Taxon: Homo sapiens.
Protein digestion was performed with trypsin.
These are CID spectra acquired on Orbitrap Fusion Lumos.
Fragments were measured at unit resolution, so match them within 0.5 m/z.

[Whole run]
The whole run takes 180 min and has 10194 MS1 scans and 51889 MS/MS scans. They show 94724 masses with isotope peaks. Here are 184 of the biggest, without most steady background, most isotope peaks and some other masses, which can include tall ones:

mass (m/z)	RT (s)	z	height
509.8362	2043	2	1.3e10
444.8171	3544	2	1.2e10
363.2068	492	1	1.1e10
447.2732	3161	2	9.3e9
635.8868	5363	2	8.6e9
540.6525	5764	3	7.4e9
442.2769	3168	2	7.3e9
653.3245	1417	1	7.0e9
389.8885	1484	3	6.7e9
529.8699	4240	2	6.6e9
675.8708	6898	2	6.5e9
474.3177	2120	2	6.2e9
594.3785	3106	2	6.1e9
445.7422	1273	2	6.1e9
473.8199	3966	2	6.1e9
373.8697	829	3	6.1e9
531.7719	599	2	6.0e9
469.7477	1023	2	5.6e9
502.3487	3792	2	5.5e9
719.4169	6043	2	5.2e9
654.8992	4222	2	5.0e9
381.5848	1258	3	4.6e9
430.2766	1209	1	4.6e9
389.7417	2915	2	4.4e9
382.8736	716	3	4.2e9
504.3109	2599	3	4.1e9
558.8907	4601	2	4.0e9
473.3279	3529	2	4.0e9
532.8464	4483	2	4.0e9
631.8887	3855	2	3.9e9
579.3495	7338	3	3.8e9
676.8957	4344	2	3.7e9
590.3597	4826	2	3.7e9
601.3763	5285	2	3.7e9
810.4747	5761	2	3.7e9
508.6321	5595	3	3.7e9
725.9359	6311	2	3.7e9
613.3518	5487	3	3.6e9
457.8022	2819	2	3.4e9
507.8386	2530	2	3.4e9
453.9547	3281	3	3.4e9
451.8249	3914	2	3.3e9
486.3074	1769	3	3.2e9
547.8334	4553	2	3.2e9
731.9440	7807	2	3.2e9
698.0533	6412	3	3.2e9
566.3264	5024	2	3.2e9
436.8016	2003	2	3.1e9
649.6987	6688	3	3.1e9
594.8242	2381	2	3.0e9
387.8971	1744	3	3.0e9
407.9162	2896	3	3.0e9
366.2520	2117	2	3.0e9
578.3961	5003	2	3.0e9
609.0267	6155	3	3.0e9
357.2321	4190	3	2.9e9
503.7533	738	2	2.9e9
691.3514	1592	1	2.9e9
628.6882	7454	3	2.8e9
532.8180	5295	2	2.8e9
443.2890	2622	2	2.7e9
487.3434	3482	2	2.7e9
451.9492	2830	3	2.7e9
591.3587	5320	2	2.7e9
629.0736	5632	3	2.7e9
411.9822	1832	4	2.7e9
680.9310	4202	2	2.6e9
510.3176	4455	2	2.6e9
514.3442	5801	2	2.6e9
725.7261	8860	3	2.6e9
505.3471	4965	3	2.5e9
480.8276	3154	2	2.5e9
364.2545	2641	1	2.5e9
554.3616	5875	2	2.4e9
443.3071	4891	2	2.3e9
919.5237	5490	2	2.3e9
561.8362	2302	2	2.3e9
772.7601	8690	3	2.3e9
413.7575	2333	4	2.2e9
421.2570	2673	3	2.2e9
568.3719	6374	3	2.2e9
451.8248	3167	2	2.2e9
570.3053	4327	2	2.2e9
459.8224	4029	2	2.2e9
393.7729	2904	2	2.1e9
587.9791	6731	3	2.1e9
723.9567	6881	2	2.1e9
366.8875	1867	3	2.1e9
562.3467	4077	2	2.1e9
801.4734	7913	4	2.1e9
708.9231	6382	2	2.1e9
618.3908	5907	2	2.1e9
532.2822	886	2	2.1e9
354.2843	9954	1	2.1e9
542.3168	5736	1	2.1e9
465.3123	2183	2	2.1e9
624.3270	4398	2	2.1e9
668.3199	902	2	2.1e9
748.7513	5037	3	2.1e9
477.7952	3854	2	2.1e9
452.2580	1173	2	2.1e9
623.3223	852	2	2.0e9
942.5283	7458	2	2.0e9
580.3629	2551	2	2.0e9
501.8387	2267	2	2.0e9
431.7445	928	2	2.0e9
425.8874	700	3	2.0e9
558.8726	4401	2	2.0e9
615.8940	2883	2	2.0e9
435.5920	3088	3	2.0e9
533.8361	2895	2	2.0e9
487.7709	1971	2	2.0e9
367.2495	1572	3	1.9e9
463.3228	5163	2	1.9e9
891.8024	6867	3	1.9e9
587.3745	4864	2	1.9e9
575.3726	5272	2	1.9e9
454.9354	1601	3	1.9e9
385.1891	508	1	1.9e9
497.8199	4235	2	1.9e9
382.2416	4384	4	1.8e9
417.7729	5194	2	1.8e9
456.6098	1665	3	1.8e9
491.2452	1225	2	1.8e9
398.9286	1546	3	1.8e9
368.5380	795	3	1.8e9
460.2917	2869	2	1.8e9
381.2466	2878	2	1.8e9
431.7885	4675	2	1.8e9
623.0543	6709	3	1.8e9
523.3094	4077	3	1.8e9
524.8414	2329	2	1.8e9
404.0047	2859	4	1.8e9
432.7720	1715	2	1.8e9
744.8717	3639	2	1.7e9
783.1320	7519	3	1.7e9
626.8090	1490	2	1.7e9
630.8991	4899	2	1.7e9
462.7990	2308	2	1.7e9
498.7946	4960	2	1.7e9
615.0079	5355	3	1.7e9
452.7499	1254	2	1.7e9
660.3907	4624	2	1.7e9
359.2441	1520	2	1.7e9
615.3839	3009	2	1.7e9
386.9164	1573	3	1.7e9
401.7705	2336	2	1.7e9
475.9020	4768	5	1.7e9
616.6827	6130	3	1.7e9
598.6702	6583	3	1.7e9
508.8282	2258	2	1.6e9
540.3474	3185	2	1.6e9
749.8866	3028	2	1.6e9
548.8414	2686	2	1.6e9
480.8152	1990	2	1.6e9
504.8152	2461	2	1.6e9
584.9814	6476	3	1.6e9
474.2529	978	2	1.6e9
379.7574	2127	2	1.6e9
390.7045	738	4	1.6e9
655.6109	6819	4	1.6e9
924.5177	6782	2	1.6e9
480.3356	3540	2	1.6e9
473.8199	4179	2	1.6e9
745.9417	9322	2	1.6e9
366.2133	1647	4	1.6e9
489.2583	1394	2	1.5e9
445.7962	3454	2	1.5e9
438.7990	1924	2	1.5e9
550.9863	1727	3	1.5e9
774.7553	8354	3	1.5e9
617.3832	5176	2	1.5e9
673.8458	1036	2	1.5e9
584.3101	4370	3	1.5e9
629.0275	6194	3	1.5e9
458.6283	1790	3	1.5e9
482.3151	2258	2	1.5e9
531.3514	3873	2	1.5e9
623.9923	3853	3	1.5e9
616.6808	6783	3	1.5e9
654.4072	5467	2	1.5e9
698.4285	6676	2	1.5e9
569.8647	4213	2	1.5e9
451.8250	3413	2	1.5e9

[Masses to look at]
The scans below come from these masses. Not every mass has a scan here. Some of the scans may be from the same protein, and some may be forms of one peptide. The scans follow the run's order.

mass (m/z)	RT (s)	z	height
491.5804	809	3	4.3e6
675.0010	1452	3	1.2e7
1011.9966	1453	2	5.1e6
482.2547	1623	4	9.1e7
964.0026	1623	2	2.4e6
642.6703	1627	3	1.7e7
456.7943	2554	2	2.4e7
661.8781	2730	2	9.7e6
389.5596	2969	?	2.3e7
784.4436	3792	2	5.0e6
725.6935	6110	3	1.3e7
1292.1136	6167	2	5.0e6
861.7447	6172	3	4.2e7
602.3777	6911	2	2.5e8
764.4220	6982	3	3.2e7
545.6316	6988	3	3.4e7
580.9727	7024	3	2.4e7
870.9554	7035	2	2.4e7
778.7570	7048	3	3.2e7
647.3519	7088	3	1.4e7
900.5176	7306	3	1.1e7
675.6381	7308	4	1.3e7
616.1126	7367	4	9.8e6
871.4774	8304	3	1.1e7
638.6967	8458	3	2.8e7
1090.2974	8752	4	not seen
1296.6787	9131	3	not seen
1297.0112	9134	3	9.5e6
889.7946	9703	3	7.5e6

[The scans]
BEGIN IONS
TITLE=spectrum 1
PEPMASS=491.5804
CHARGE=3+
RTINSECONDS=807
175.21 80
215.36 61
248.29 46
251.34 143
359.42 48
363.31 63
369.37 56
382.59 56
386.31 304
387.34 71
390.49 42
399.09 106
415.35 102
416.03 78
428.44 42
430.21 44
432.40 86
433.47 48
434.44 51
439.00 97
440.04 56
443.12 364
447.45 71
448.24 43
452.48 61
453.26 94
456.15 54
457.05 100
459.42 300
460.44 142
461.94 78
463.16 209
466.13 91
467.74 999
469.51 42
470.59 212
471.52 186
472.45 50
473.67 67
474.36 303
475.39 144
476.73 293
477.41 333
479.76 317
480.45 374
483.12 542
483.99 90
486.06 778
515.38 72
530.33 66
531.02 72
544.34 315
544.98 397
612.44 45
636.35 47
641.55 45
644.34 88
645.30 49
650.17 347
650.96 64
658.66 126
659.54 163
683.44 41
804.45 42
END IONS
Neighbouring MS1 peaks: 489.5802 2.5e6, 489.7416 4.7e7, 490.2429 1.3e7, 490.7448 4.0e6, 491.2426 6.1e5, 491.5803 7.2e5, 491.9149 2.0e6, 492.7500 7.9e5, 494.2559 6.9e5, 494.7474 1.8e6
Leading candidate: (+229.16)-RDQAEEEPNR
Assignment confidence: 99%
Also possible: n/a
Ions assigned: 175.21 is y1 | 251.34 is b2++ | 386.31 is y3 or b1 | 415.35 is b5++ | 479.76 is b6++ | 515.38 is y4 | 544.34 is y9++ or b7++ | 644.34 is y5 | 645.30 is y5 M+1 | 650.17 is b9++ | 683.44 is b4-NH3

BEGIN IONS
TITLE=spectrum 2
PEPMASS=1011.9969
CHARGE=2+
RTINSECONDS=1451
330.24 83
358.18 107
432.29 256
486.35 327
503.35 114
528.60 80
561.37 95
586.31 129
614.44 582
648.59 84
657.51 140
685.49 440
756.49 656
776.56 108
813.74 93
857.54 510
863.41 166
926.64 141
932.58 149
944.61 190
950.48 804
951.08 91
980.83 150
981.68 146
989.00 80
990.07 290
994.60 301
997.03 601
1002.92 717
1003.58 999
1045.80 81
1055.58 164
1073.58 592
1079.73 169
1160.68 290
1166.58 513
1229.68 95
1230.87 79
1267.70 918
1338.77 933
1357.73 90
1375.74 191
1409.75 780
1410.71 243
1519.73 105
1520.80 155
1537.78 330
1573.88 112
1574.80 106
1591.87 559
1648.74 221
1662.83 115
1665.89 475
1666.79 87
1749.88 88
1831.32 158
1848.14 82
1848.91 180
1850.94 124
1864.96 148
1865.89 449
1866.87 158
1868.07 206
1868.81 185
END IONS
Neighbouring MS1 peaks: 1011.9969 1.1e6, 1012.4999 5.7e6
Leading candidate: (+229.16)-QQQAATSESSQSEASVR
Assignment confidence: 99%
Also possible: n/a
Ions assigned: 330.24 is a1 | 358.18 is b1 | 432.29 is y4 | 486.35 is b2 | 561.37 is y5 | 586.31 is a3 | 614.44 is b3 | 648.59 is y6 | 657.51 is a4 | 685.49 is b4 | 756.49 is b5 | 776.56 is y7 | 857.54 is b6 | 863.41 is y8 | 926.64 is b7-H2O | 932.58 is y9-H2O | 944.61 is b7 | 950.48 is y9 | 1002.92 is p-H2O++ | 1055.58 is b8-H2O | 1073.58 is b8 | 1079.73 is y10 | 1160.68 is b9 | 1166.58 is y11 | 1229.68 is b10-H2O | 1230.87 is b10-H2O M+1 | 1267.70 is y12 | 1338.77 is y13 | 1357.73 is b11-H2O | 1375.74 is b11 | 1409.75 is y14 | 1410.71 is y14 M+1 | 1519.73 is y15-H2O | 1520.80 is y15-NH3 | 1537.78 is y15 | 1573.88 is b13-H2O | 1591.87 is b13 | 1648.74 is y16-NH3 | 1662.83 is b14 | 1665.89 is y16 | 1666.79 is y16 M+1 | 1749.88 is b15 | 1848.91 is b16

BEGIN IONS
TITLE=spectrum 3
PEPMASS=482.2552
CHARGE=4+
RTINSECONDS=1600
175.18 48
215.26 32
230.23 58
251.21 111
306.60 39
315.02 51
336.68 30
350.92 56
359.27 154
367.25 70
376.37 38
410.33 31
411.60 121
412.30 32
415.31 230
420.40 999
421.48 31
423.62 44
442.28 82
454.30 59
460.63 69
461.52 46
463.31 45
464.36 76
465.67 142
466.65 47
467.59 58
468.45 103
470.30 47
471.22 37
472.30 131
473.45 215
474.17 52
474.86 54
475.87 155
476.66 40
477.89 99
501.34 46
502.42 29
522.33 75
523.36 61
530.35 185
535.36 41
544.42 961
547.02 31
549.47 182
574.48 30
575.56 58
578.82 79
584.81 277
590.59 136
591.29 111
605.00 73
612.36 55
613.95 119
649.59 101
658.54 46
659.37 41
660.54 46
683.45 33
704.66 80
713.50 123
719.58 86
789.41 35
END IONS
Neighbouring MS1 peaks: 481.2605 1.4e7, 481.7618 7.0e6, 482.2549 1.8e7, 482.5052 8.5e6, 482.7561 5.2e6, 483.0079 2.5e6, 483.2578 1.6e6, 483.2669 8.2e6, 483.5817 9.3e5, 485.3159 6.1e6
Against scan 1, this peptide measures about 453.27 Da heavier. The peaks in common include scan 1's b2++, b5++ and y1.
Leading candidate: (+229.16)-RDQAEEEPNRIPSR
Assignment confidence: 99%
Also possible: n/a
Ions assigned: 175.18 is y1 | 251.21 is b2++ | 359.27 is y3 | 415.31 is b5++ | 420.40 is y7++ | 454.30 is y4-H2O | 472.30 is y4 | 475.87 is y8-H2O++ or y12+++ | 477.89 is p-H2O++++ | 501.34 is b2 | 544.42 is b7++ | 549.47 is y9++ | 613.95 is y10++ | 649.59 is y11++ | 713.50 is y12++

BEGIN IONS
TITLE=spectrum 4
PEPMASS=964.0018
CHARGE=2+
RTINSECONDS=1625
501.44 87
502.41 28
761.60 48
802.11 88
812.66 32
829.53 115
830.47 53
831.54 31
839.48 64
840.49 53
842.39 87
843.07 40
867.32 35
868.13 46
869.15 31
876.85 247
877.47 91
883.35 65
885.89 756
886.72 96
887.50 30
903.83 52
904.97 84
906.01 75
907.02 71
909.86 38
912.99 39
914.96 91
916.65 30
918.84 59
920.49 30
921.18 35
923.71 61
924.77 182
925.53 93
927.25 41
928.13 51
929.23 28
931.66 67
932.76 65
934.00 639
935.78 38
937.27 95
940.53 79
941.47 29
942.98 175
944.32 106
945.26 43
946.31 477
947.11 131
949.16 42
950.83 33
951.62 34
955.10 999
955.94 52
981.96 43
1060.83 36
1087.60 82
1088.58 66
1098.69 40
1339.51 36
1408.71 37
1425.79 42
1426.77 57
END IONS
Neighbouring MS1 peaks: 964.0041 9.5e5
Leading candidate: (+229.16)-RDQAEEEPNRIPSR isolated at M+1
Assignment confidence: 50%
Also possible: another sequence or form - 50%
Ions assigned: 501.44 is b2 | 502.41 is b2 M+1 | 812.66 is b5-NH3 | 829.53 is b5 | 830.47 is b5 M+1 | 839.48 is y7 | 876.85 is b13++ | 940.53 is b6-H2O | 951.62 is y8-NH3 | 1087.60 is b7 | 1088.58 is b7 M+1 | 1408.71 is y12-NH3 | 1425.79 is y12 | 1426.77 is a10

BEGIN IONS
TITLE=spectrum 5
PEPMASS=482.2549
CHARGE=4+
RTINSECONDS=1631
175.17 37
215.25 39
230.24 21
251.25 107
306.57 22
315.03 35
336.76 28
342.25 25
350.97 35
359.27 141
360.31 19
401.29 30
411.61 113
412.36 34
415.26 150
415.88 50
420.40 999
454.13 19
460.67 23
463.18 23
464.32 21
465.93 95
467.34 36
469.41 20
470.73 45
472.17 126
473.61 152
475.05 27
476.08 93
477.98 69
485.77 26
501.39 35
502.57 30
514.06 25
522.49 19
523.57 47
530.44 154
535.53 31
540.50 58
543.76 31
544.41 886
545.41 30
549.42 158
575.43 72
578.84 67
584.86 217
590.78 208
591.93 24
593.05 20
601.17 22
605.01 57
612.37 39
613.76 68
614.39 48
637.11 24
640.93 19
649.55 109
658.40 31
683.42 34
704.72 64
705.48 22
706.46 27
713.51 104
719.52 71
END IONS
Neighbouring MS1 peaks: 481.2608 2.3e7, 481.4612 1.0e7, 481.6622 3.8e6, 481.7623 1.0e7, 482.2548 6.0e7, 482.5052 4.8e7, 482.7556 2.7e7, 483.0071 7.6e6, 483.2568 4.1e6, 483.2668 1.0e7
Same precursor as scan 3. Shared peaks include scan 3's b7++, y1, y3, y4, y7++, y9++, y11++ and y12++.
Leading candidate: (+229.16)-RDQAEEEPNRIPSR
Assignment confidence: 99%
Also possible: n/a
Ions assigned: 175.17 is y1 | 251.25 is b2++ | 359.27 is y3 | 360.31 is y3 M+1 | 415.26 is b5++ | 420.40 is y7++ | 472.17 is y4 | 476.08 is y12+++ or y8-H2O++ | 501.39 is b2 | 544.41 is b7++ | 549.42 is y9++ | 584.86 is b13+++ | 649.55 is y11++ | 713.51 is y12++

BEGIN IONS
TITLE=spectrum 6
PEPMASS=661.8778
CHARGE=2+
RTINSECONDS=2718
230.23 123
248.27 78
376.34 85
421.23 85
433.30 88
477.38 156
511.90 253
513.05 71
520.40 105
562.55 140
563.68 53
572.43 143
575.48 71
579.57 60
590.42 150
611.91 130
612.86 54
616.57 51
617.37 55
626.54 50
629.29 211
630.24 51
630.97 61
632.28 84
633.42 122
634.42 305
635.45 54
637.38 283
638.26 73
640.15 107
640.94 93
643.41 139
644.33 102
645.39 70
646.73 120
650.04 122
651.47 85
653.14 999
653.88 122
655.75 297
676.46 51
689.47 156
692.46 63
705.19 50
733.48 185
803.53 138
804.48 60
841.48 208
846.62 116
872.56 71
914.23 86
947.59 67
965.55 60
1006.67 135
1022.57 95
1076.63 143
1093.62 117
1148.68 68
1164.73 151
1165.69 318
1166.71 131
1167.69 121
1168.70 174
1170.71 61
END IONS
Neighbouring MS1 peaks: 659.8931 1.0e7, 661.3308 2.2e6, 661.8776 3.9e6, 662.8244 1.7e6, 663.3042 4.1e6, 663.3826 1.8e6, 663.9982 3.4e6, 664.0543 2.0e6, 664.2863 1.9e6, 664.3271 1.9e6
Leading candidate: (+229.16)-SC(+57.02)LVNSGK(+229.16)
Assignment confidence: 99%
Also possible: n/a
Ions assigned: 376.34 is y1 | 433.30 is y2 | 477.38 is b2 | 520.40 is y3 | 562.55 is a3 | 572.43 is b3-H2O | 590.42 is b3 | 616.57 is y4-H2O | 617.37 is y4-NH3 | 634.42 is y4 | 635.45 is y4 M+1 | 653.14 is p-H2O++ | 689.47 is b4 | 733.48 is y5 | 803.53 is b5 | 804.48 is b5 M+1 | 846.62 is y6 | 872.56 is b6-H2O | 947.59 is b7 | 1006.67 is y7

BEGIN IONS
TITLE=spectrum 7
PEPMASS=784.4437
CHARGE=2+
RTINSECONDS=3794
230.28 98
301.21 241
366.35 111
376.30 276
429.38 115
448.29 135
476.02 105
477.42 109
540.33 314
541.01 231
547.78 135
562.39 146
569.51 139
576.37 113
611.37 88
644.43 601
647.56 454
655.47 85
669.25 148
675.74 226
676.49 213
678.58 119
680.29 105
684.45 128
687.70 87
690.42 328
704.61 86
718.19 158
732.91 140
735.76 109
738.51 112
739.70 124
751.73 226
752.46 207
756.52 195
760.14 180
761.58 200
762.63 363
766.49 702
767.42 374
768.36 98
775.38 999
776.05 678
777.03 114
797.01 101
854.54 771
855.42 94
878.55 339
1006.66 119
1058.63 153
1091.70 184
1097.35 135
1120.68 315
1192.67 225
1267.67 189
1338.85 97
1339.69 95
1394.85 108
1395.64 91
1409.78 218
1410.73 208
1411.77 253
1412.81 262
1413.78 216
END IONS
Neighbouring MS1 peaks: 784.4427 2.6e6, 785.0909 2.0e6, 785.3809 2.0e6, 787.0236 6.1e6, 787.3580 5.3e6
Leading candidate: (+229.16)-AFNQSSNLTK(+229.16)
Assignment confidence: 99%
Also possible: n/a
Ions assigned: 301.21 is b1 | 376.30 is y1 | 448.29 is b2 | 477.42 is y2 | 562.39 is b3 | 690.42 is b4 | 704.61 is y4 | 775.38 is p-H2O++ | 878.55 is y6 | 1006.66 is y7 | 1091.70 is b8 | 1120.68 is y8 | 1192.67 is b9 | 1267.67 is y9

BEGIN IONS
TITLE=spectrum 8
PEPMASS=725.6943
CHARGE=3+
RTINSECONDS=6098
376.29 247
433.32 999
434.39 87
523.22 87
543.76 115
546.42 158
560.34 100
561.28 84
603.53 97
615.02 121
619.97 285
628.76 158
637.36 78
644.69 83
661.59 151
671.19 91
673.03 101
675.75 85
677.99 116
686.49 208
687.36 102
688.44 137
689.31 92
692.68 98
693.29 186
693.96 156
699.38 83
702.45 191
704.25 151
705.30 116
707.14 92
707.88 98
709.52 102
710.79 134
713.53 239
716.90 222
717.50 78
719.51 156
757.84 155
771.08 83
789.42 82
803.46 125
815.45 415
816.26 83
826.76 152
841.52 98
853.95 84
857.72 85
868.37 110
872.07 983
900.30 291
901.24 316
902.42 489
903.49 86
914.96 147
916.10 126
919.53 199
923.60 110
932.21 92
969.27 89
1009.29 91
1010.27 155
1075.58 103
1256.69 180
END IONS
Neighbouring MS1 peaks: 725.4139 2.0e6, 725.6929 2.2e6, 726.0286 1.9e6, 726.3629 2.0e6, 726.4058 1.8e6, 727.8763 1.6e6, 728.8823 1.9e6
Leading candidate: unassigned

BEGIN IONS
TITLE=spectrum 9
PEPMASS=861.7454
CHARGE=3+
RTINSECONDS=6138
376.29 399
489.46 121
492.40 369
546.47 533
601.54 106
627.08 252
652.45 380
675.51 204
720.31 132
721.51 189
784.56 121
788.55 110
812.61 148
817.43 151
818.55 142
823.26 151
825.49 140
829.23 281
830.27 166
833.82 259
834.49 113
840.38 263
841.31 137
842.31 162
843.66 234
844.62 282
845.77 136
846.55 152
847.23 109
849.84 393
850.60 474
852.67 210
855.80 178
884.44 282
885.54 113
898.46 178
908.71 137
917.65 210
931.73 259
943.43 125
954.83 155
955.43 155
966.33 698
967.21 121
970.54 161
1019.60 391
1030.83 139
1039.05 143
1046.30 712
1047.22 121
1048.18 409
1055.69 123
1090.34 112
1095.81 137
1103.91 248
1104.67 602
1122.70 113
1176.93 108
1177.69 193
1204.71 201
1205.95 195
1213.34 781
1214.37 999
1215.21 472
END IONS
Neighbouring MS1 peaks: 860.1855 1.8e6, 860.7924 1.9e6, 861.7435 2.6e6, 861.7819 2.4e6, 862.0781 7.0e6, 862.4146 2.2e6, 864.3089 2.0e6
Leading candidate: (+229.16)-NENTEGS(+79.97)PQEDGVELEGLK(+229.16)
Assignment confidence: 90%
Also possible: n/a
Ions assigned: 376.29 is y1 | 489.46 is y2 | 546.47 is y3 | 675.51 is y4 | 784.56 is b12++ | 788.55 is y5 | 817.43 is b5 | 829.23 is p-H3PO4+++ | 833.82 is b13++ | 849.84 is b14-H3PO4++ | 898.46 is b14++ | 917.65 is y6 | 943.43 is b7-H3PO4 | 970.54 is b16-H3PO4++ | 1019.60 is b16++ | 1048.18 is b17++ | 1055.69 is b18-H3PO4++ or y8-H2O | 1104.67 is b18++

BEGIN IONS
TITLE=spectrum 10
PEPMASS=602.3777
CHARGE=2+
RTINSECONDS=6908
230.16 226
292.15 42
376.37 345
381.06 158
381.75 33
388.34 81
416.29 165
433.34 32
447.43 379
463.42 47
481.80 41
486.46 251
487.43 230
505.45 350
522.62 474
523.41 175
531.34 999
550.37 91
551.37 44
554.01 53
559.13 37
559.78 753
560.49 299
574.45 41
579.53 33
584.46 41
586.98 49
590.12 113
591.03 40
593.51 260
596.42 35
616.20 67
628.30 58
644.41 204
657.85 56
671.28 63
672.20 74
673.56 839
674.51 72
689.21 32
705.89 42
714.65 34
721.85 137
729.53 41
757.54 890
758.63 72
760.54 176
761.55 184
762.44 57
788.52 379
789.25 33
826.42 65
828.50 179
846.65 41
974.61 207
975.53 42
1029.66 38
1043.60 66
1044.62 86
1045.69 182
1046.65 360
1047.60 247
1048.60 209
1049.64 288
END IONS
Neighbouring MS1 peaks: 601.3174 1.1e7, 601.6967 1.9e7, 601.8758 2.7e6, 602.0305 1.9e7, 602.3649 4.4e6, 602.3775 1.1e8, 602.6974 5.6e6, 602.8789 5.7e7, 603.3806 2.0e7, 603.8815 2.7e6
Leading candidate: (+229.16)-FGPLPSK(+229.16)
Assignment confidence: 50%
Also possible: another sequence or form - 50%
Ions assigned: 376.37 is y1 | 416.29 is b2-H2O | 463.42 is y2 | 531.34 is b3 | 560.49 is y3 | 593.51 is p-H2O++ | 644.41 is b4 | 673.56 is y4 | 674.51 is y4 M+1 | 828.50 is b6

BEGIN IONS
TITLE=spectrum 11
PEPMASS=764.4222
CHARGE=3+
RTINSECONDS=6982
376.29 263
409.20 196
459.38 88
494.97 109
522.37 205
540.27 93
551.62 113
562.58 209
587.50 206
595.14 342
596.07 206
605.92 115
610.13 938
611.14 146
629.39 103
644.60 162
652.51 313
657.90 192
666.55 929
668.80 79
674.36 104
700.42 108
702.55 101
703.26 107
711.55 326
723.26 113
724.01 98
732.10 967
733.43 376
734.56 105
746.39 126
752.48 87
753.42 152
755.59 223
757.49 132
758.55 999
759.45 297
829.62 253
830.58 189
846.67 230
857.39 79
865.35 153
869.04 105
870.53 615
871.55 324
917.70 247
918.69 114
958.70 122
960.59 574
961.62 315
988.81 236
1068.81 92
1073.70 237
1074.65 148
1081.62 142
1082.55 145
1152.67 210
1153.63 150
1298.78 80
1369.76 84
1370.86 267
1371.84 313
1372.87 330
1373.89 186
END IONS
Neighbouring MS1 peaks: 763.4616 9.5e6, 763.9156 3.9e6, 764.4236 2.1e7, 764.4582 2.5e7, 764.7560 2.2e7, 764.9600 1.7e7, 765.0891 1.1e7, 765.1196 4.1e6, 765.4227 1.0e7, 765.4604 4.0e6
Leading candidate: (+229.16)-GMAPNGLPNHIMAPVWK(+229.16)
Assignment confidence: 99%
Also possible: n/a
Ions assigned: 376.29 is y1 | 605.92 is y8++ | 610.13 is b10++ | 666.55 is b11++ | 668.80 is y16+++ | 700.42 is b5 | 711.55 is y10++ | 732.10 is b12++ | 757.49 is b6 | 758.55 is y4 | 759.45 is y4 M+1 | 829.62 is y5 | 857.39 is b15-NH3++ | 870.53 is b7 | 871.55 is b7 M+1 | 958.70 is b16++ | 960.59 is y6 | 961.62 is y6 M+1 | 1073.70 is y7 | 1074.65 is y7 M+1 | 1081.62 is b9

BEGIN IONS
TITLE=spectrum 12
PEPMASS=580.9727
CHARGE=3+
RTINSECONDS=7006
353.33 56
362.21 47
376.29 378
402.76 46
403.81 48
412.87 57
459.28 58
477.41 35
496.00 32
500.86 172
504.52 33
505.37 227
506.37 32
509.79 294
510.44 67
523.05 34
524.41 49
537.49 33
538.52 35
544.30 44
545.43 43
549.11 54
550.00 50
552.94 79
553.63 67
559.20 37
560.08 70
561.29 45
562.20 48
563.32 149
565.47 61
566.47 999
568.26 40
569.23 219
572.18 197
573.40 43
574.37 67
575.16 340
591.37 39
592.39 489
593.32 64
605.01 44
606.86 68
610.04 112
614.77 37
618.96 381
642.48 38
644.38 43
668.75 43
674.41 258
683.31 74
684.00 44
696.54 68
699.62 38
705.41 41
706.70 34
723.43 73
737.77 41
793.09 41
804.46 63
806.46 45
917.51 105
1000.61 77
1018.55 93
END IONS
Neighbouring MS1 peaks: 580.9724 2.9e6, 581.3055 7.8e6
Leading candidate: (+229.16)-WEVC(+57.02)LTMSEK(+229.16)
Assignment confidence: 99%
Also possible: n/a
Ions assigned: 376.29 is y1 | 412.87 is y5++ | 500.86 is b6-H2O++ | 505.37 is y2 | 506.37 is y2 M+1 | 509.79 is b6++ | 566.47 is b7-H2O++ | 574.37 is y3-H2O | 592.39 is y3 | 593.32 is y3 M+1 | 610.04 is b8-H2O++ | 618.96 is b8++ | 644.38 is b3 | 674.41 is b9-H2O++ | 705.41 is y4-H2O | 723.43 is y4 | 804.46 is b4 | 917.51 is b5 | 1018.55 is b6

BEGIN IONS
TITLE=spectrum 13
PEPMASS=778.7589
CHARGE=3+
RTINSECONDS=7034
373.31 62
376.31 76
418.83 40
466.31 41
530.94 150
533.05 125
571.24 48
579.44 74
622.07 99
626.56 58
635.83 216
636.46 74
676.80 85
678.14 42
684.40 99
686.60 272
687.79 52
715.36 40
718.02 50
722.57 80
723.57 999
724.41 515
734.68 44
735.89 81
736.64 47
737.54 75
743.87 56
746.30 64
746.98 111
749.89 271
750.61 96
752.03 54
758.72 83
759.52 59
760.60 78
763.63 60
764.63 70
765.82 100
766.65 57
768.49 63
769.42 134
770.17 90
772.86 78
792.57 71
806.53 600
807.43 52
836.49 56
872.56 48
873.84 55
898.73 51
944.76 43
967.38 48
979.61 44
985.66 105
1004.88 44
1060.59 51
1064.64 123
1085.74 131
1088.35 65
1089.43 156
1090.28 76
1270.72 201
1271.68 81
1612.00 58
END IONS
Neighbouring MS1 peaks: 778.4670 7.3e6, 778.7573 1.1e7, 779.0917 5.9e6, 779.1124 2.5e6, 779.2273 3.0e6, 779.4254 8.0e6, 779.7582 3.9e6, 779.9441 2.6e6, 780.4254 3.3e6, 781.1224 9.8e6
Leading candidate: (+229.16)-RLMDGEEPLPMLPSYK(+229.16)
Assignment confidence: 99%
Also possible: n/a
Ions assigned: 373.31 is b4++ | 376.31 is y1 | 418.83 is y5++ | 466.31 is b6++ | 530.94 is b7++ | 533.05 is y7++ | 579.44 is b8++ | 626.56 is y3 | 635.83 is b9++ | 684.40 is b10++ | 723.57 is y4 | 724.41 is y4 M+1 | 749.89 is b11++ | 772.86 is p-H2O+++ | 806.53 is b12++ | 836.49 is y5 | 898.73 is b14++ | 1060.59 is b7 | 1064.64 is y7 | 1270.72 is b9 | 1271.68 is b9 M+1 | 1612.00 is b12

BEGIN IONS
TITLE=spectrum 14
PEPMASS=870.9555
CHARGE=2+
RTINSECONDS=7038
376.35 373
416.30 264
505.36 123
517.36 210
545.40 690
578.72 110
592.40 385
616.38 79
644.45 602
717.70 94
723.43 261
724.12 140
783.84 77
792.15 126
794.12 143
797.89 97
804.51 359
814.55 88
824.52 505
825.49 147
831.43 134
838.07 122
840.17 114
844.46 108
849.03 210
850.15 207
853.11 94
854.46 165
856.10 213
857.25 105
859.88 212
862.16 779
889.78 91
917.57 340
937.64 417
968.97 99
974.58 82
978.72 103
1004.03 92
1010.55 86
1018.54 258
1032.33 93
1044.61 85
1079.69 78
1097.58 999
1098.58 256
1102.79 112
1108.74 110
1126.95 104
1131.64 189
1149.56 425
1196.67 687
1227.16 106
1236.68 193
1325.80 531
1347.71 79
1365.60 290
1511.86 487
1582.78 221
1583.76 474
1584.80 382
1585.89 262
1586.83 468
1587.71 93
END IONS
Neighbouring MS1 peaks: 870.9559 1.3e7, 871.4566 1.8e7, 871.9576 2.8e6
The same neutral mass as scan 12, in a different charge state. Recurring here: that scan's b3, b4, b5, b6, y1, y2, y3 and y4.
Leading candidate: (+229.16)-WEVC(+57.02)LTMSEK(+229.16)
Assignment confidence: 99%
Also possible: n/a
Ions assigned: 376.35 is y1 | 416.30 is b1 | 505.36 is y2 | 517.36 is a2 | 545.40 is b2 | 592.40 is y3 | 616.38 is a3 | 644.45 is b3 | 723.43 is y4 | 804.51 is b4 | 824.52 is y5 | 825.49 is y5 M+1 | 862.16 is p-H2O++ | 917.57 is b5 | 937.64 is y6 | 1018.54 is b6 | 1079.69 is y7-H2O | 1097.58 is y7 | 1098.58 is y7 M+1 | 1131.64 is b7-H2O | 1149.56 is b7 | 1196.67 is y8 | 1236.68 is b8 | 1325.80 is y9 | 1347.71 is b9-H2O | 1365.60 is b9

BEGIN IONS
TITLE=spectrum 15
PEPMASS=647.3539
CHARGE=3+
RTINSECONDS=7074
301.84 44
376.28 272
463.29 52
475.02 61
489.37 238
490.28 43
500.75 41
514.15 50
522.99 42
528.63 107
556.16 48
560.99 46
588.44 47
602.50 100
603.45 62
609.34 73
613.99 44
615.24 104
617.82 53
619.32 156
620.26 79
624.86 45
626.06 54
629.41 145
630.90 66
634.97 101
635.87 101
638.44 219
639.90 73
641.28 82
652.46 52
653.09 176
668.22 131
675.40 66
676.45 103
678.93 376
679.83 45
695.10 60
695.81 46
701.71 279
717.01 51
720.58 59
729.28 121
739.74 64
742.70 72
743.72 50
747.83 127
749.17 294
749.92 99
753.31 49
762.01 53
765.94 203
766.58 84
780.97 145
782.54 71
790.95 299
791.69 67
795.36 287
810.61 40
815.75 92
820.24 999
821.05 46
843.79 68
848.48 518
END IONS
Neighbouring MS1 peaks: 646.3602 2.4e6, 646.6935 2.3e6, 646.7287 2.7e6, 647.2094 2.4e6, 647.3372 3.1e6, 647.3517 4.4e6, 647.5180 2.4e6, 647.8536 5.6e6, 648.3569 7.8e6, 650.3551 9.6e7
Leading candidate: none found

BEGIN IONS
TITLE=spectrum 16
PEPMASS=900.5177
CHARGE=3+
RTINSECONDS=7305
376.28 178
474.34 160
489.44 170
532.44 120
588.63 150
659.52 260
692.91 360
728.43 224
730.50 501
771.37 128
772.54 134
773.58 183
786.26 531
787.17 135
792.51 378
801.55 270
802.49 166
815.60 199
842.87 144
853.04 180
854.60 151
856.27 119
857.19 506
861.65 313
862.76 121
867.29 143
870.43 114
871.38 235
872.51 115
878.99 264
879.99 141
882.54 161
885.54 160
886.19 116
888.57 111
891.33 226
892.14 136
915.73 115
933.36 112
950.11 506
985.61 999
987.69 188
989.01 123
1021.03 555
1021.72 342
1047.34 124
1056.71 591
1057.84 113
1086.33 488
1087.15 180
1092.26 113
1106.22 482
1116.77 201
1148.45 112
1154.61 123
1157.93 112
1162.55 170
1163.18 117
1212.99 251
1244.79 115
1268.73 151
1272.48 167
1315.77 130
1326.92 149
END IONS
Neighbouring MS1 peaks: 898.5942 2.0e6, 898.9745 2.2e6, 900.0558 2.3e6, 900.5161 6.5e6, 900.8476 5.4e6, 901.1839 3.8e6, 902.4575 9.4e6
Leading candidate: (+229.16)-K(+229.16)SQLPAEGDAGAEWAAAVLK(+229.16)
Assignment confidence: 99%
Also possible: n/a
Ions assigned: 376.28 is y1 | 489.44 is y2 | 588.63 is y3 | 659.52 is y4 | 692.91 is b9++ | 728.43 is b10++ | 730.50 is y5 | 792.51 is b12++ | 801.55 is y6 | 857.19 is b13++ | 915.73 is b4 | 985.61 is b15++ | 987.69 is y7 | 1021.03 is b16++ | 1056.71 is b17++ | 1106.22 is b18++ | 1116.77 is y8 | 1244.79 is y10 | 1315.77 is y11

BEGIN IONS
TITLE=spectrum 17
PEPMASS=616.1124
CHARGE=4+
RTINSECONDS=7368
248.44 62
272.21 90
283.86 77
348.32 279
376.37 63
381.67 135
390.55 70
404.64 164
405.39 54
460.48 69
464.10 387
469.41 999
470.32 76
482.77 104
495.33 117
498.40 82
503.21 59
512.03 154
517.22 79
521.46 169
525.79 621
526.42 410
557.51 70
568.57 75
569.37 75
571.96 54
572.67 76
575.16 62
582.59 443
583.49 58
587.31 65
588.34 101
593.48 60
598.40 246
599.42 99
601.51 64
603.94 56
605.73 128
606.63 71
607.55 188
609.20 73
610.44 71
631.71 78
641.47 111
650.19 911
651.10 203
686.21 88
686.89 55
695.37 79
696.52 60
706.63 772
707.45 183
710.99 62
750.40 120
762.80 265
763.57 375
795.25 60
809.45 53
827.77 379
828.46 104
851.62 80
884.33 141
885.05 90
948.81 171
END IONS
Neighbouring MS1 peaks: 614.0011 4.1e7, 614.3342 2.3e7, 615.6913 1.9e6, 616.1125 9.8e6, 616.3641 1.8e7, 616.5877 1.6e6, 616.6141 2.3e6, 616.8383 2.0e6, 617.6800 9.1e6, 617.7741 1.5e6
Leading candidate: (+229.16)-QHAEIEILAWDK(+229.16)APILR
Assignment confidence: 99%
Also possible: n/a
Ions assigned: 283.86 is b3++ | 348.32 is b4++ | 464.10 is y6++ | 469.41 is b6++ | 495.33 is b2 | 498.40 is y4 | 521.46 is y7++ | 525.79 is b7++ | 569.37 is y5 | 582.59 is b8++ | 650.19 is y9++ | 695.37 is b4 | 706.63 is y10++ | 710.99 is b10++ | 827.77 is y12++ | 884.33 is y13++ | 948.81 is y14++

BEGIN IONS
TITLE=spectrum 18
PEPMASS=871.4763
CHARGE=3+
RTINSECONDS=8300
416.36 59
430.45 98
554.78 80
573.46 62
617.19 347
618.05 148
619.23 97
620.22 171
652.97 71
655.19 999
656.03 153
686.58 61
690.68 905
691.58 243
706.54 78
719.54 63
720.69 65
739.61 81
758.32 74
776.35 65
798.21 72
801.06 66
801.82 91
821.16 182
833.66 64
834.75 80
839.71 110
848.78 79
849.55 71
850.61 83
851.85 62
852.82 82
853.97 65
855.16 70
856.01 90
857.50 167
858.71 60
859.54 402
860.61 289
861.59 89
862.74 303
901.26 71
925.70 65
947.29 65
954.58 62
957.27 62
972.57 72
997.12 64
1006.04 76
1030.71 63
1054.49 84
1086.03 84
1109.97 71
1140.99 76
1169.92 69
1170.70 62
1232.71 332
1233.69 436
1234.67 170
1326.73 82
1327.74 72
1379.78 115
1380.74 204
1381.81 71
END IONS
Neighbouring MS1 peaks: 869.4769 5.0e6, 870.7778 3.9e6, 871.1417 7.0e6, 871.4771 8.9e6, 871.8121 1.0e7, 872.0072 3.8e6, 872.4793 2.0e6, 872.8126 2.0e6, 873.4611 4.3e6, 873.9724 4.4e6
Leading candidate: (+229.16)-WHLLSELEAAPYLPQEEK(+229.16) isolated at M+1
Assignment confidence: 99%
Also possible: n/a
Ions assigned: 416.36 is b1 | 430.45 is y5++ | 617.19 is y8++ | 655.19 is b9++ | 690.68 is b10++ | 859.54 is y5 | 925.70 is b14++ | 954.58 is y6-H2O | 972.57 is y6 | 1054.49 is b16++ | 1232.71 is y8 | 1379.78 is b10

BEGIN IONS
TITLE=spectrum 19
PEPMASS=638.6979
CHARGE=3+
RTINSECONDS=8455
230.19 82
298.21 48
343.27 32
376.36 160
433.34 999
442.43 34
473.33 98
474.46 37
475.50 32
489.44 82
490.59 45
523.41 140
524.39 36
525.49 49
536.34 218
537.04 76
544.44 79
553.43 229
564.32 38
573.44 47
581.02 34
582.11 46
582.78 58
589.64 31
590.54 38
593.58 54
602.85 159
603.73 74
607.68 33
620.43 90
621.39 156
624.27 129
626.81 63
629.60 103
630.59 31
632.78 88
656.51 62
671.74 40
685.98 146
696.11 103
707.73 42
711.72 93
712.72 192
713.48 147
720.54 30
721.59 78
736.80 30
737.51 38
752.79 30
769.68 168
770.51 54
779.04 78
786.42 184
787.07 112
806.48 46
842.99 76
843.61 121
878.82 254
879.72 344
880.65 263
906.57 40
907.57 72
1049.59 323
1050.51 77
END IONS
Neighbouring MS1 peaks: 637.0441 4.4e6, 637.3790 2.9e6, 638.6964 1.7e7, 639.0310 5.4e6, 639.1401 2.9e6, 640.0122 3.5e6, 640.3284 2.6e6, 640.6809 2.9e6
Leading candidate: (+229.16)-IVMFTIDIGEAPK(+229.16) + a sodium ion in place of a proton (+21.982 Da) (site open)
Assignment confidence: 90%
Also possible: n/a
Ions assigned: 343.27 is b1 | 376.36 is y1 | 433.34 is y6++ | 442.43 is b2 | 473.33 is y2 | 474.46 is y2 M+1 | 525.49 is b7++ | 544.44 is y3 | 573.44 is b3 | 632.78 is p-H2O+++ | 685.98 is b10++ | 720.54 is b4 | 721.59 is b11++ | 736.80 is y11++ | 786.42 is y12++ | 1049.59 is b7 | 1050.51 is b7 M+1

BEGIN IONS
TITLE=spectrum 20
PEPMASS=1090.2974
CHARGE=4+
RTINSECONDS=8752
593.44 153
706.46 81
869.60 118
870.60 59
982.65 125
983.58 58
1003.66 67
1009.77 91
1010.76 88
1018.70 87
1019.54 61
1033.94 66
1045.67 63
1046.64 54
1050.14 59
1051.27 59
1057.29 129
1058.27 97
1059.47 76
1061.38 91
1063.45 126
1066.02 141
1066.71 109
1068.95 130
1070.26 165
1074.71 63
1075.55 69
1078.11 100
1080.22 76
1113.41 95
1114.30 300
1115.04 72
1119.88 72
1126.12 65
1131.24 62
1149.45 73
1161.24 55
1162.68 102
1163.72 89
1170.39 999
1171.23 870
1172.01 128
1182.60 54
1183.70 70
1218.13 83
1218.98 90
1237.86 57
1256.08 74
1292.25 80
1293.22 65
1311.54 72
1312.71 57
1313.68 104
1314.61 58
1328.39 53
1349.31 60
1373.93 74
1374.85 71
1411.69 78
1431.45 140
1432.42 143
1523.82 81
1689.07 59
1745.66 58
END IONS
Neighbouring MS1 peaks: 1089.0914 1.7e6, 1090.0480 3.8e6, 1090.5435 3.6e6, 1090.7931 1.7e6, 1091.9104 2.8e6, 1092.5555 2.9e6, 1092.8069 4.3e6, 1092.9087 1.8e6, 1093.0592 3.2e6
Leading candidate: (+229.16)-NMQEPIALHEM(+15.99)DTSNGVLLPFYDPDTSIIYLC(+57.02)GK(+229.16) isolated at M+2
Assignment confidence: 50%
Also possible: (+229.16)-NM(+15.99)QEPIALHEMDTSNGVLLPFYDPDTSIIYLC(+57.02)GK(+229.16) isolated at M+2 - 30%; another sequence or form - 20%
Ions assigned (top candidate): 593.44 is y3 | 706.46 is y4 | 869.60 is y5 | 870.60 is y5 M+1 | 982.65 is y6 | 983.58 is y6 M+1 | 1009.77 is y15++ | 1057.29 is b17++ | 1066.02 is y16++ | 1161.24 is b19-H2O++ | 1170.39 is b19++ | 1182.60 is y8 | 1218.98 is b20++ | 1292.25 is b21++ or y21-H2O++ | 1373.93 is b22++ | 1431.45 is b23++

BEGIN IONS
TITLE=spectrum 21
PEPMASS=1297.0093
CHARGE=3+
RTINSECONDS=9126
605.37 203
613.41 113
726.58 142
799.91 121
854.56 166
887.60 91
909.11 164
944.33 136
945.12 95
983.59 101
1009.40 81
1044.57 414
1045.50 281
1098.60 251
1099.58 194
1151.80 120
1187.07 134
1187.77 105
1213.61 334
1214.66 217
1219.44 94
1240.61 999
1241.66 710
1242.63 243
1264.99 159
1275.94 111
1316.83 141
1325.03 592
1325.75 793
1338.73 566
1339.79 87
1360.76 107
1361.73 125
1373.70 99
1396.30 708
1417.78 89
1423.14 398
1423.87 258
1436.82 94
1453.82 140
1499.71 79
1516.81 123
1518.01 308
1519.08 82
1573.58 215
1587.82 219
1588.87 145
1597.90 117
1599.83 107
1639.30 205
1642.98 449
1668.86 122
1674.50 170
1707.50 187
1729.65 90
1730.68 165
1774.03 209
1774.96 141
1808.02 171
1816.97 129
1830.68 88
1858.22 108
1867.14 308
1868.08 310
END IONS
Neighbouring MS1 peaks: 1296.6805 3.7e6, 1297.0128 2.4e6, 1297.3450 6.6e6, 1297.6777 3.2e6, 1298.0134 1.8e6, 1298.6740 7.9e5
Leading candidate: unknown

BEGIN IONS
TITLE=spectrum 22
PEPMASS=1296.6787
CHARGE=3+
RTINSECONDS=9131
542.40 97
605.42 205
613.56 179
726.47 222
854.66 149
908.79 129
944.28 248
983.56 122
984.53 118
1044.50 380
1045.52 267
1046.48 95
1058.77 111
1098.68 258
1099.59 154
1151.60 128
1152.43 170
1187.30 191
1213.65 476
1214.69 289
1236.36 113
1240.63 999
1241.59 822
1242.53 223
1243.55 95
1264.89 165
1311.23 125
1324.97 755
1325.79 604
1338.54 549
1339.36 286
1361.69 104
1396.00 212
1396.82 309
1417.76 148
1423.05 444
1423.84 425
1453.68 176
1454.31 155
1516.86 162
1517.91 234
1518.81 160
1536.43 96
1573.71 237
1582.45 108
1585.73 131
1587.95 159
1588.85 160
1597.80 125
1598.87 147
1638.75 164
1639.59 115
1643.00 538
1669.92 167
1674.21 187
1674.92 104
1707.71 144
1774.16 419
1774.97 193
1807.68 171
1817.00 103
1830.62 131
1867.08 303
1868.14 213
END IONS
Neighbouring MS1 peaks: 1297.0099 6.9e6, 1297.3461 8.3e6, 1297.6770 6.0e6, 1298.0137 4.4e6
Leading candidate: (+229.16)-LAQALQEDDFGVAWVEAFAK(+229.16)PVPQVDEAETR
Assignment confidence: 99%
Also possible: n/a
Ions assigned: 542.40 is b3 | 605.42 is y5 | 726.47 is b5 | 854.66 is b6 | 908.79 is y14++ | 944.28 is y15++ | 983.56 is b7 | 1044.50 is y9 | 1045.52 is y9 M+1 | 1098.68 is b8 | 1099.59 is b8 M+1 | 1151.60 is y18++ | 1213.65 is b9 | 1214.69 is b9 M+1 | 1236.36 is y20++ | 1240.63 is y11 | 1241.59 is y11 M+1 | 1264.89 is y21++ | 1324.97 is b20++ | 1338.54 is y22++ | 1396.00 is y23++ | 1417.76 is b11 | 1423.05 is b22++ | 1453.68 is y24++ | 1516.86 is b12 | 1517.91 is y25++ | 1587.95 is b13 | 1588.85 is b13 M+1 | 1597.80 is y12 | 1598.87 is y12 M+1 | 1638.75 is y27++ | 1674.21 is y28++

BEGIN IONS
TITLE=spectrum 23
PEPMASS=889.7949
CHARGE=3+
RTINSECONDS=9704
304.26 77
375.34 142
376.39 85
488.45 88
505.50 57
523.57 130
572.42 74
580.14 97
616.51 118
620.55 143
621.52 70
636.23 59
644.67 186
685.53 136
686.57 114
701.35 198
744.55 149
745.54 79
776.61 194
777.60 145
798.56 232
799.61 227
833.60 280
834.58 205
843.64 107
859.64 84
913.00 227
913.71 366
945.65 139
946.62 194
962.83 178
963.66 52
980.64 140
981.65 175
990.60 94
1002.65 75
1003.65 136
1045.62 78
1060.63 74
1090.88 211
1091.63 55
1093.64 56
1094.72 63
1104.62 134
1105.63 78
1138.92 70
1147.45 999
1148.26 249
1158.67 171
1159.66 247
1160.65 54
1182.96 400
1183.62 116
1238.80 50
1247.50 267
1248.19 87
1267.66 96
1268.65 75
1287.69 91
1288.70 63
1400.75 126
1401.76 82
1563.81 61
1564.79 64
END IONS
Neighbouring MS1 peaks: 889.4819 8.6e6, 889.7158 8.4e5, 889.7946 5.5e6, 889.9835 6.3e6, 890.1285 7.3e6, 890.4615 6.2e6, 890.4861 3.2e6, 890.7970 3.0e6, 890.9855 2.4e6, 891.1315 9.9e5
Leading candidate: (+229.16)-SGSVANNWIEIYNFVQQLAER
Assignment confidence: 99%
Also possible: n/a
Ions assigned: 304.26 is y2 | 375.34 is y3 | 488.45 is y4 | 523.57 is b8++ | 580.14 is b9++ | 616.51 is y5 | 644.67 is b10++ | 701.35 is b11++ | 744.55 is y6 | 843.64 is y7 | 859.64 is b7 | 913.00 is b14++ | 962.83 is b15++ | 990.60 is y8 | 1045.62 is b8 | 1090.88 is b17++ | 1104.62 is y9 | 1105.63 is y9 M+1 | 1147.45 is b18++ | 1158.67 is b9 | 1182.96 is b19++ | 1247.50 is b20++ | 1267.66 is y10 | 1268.65 is y10 M+1 | 1287.69 is b10 | 1288.70 is b10 M+1 | 1400.75 is b11 | 1401.76 is b11 M+1 | 1563.81 is b12 | 1564.79 is b12 M+1

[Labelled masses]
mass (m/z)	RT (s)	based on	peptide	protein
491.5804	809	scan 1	(+229.16)-RDQAEEEPNR	MDC1
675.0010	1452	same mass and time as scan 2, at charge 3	(+229.16)-QQQAATSESSQSEASVR	HUWE1
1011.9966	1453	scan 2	(+229.16)-QQQAATSESSQSEASVR	HUWE1
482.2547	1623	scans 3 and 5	(+229.16)-RDQAEEEPNRIPSR	MDC1
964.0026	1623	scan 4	(+229.16)-RDQAEEEPNRIPSR isolated at M+1 (uncertain)	MDC1, if the peptide is right
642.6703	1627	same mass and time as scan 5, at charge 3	(+229.16)-RDQAEEEPNRIPSR	MDC1
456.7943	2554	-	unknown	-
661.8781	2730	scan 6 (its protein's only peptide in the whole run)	(+229.16)-SC(+57.02)LVNSGK(+229.16)	MTMR3 (rests on one peptide)
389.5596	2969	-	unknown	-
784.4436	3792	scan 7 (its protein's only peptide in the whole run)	(+229.16)-AFNQSSNLTK(+229.16)	ZNF714 (or a close relative) (rests on one peptide)
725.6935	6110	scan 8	unknown	-
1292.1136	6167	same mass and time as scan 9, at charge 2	(+229.16)-NENTEGS(+79.97)PQEDGVELEGLK(+229.16)	TOP2A
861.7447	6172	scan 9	(+229.16)-NENTEGS(+79.97)PQEDGVELEGLK(+229.16)	TOP2A
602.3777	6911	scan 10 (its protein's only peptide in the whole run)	(+229.16)-FGPLPSK(+229.16) (uncertain)	TNFSF18, if the peptide is right (rests on one peptide)
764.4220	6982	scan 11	(+229.16)-GMAPNGLPNHIMAPVWK(+229.16)	GTF3C2
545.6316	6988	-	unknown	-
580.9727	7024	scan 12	(+229.16)-WEVC(+57.02)LTMSEK(+229.16)	TOP2A
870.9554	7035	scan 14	(+229.16)-WEVC(+57.02)LTMSEK(+229.16)	TOP2A
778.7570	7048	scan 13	(+229.16)-RLMDGEEPLPMLPSYK(+229.16)	TOP2A
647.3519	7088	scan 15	unknown	-
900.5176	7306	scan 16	(+229.16)-K(+229.16)SQLPAEGDAGAEWAAAVLK(+229.16)	MDC1
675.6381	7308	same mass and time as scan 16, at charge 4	(+229.16)-K(+229.16)SQLPAEGDAGAEWAAAVLK(+229.16)	MDC1
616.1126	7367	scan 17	(+229.16)-QHAEIEILAWDK(+229.16)APILR	MDC1
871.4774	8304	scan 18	(+229.16)-WHLLSELEAAPYLPQEEK(+229.16) isolated at M+1	GTF3C2
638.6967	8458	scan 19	(+229.16)-IVMFTIDIGEAPK(+229.16) with a sodium ion in place of a proton (+21.982 Da) (unlocalised)	TMED2
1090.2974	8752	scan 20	(+229.16)-NMQEPIALHEM(+15.99)DTSNGVLLPFYDPDTSIIYLC(+57.02)GK(+229.16) isolated at M+2 (uncertain)	CORO1C, if the peptide is right
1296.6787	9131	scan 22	(+229.16)-LAQALQEDDFGVAWVEAFAK(+229.16)PVPQVDEAETR	UTP3
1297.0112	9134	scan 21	unknown	-
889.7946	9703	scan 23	(+229.16)-SGSVANNWIEIYNFVQQLAER	ANTXR2

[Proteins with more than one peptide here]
- Scans 1, 3, 5, 16 and 17: 4 peptides of Mediator of DNA damage checkpoint protein 1 (MDC1, Q14676). These scans cover residues 74-90, 597-616 and 1866-1879 of its 2089 residues. Scan 4 may belong here too.
- Scans 9, 12, 13 and 14: 3 peptides of DNA topoisomerase 2-alpha (TOP2A, P11388). These scans cover residues 297-306, 878-893 and 1241-1259 of its 1531 residues.
- Scans 11 and 18: 2 peptides of General transcription factor 3C polypeptide 2 (GTF3C2, Q8WUA4). These scans cover residues 293-309 and 337-354 of its 911 residues.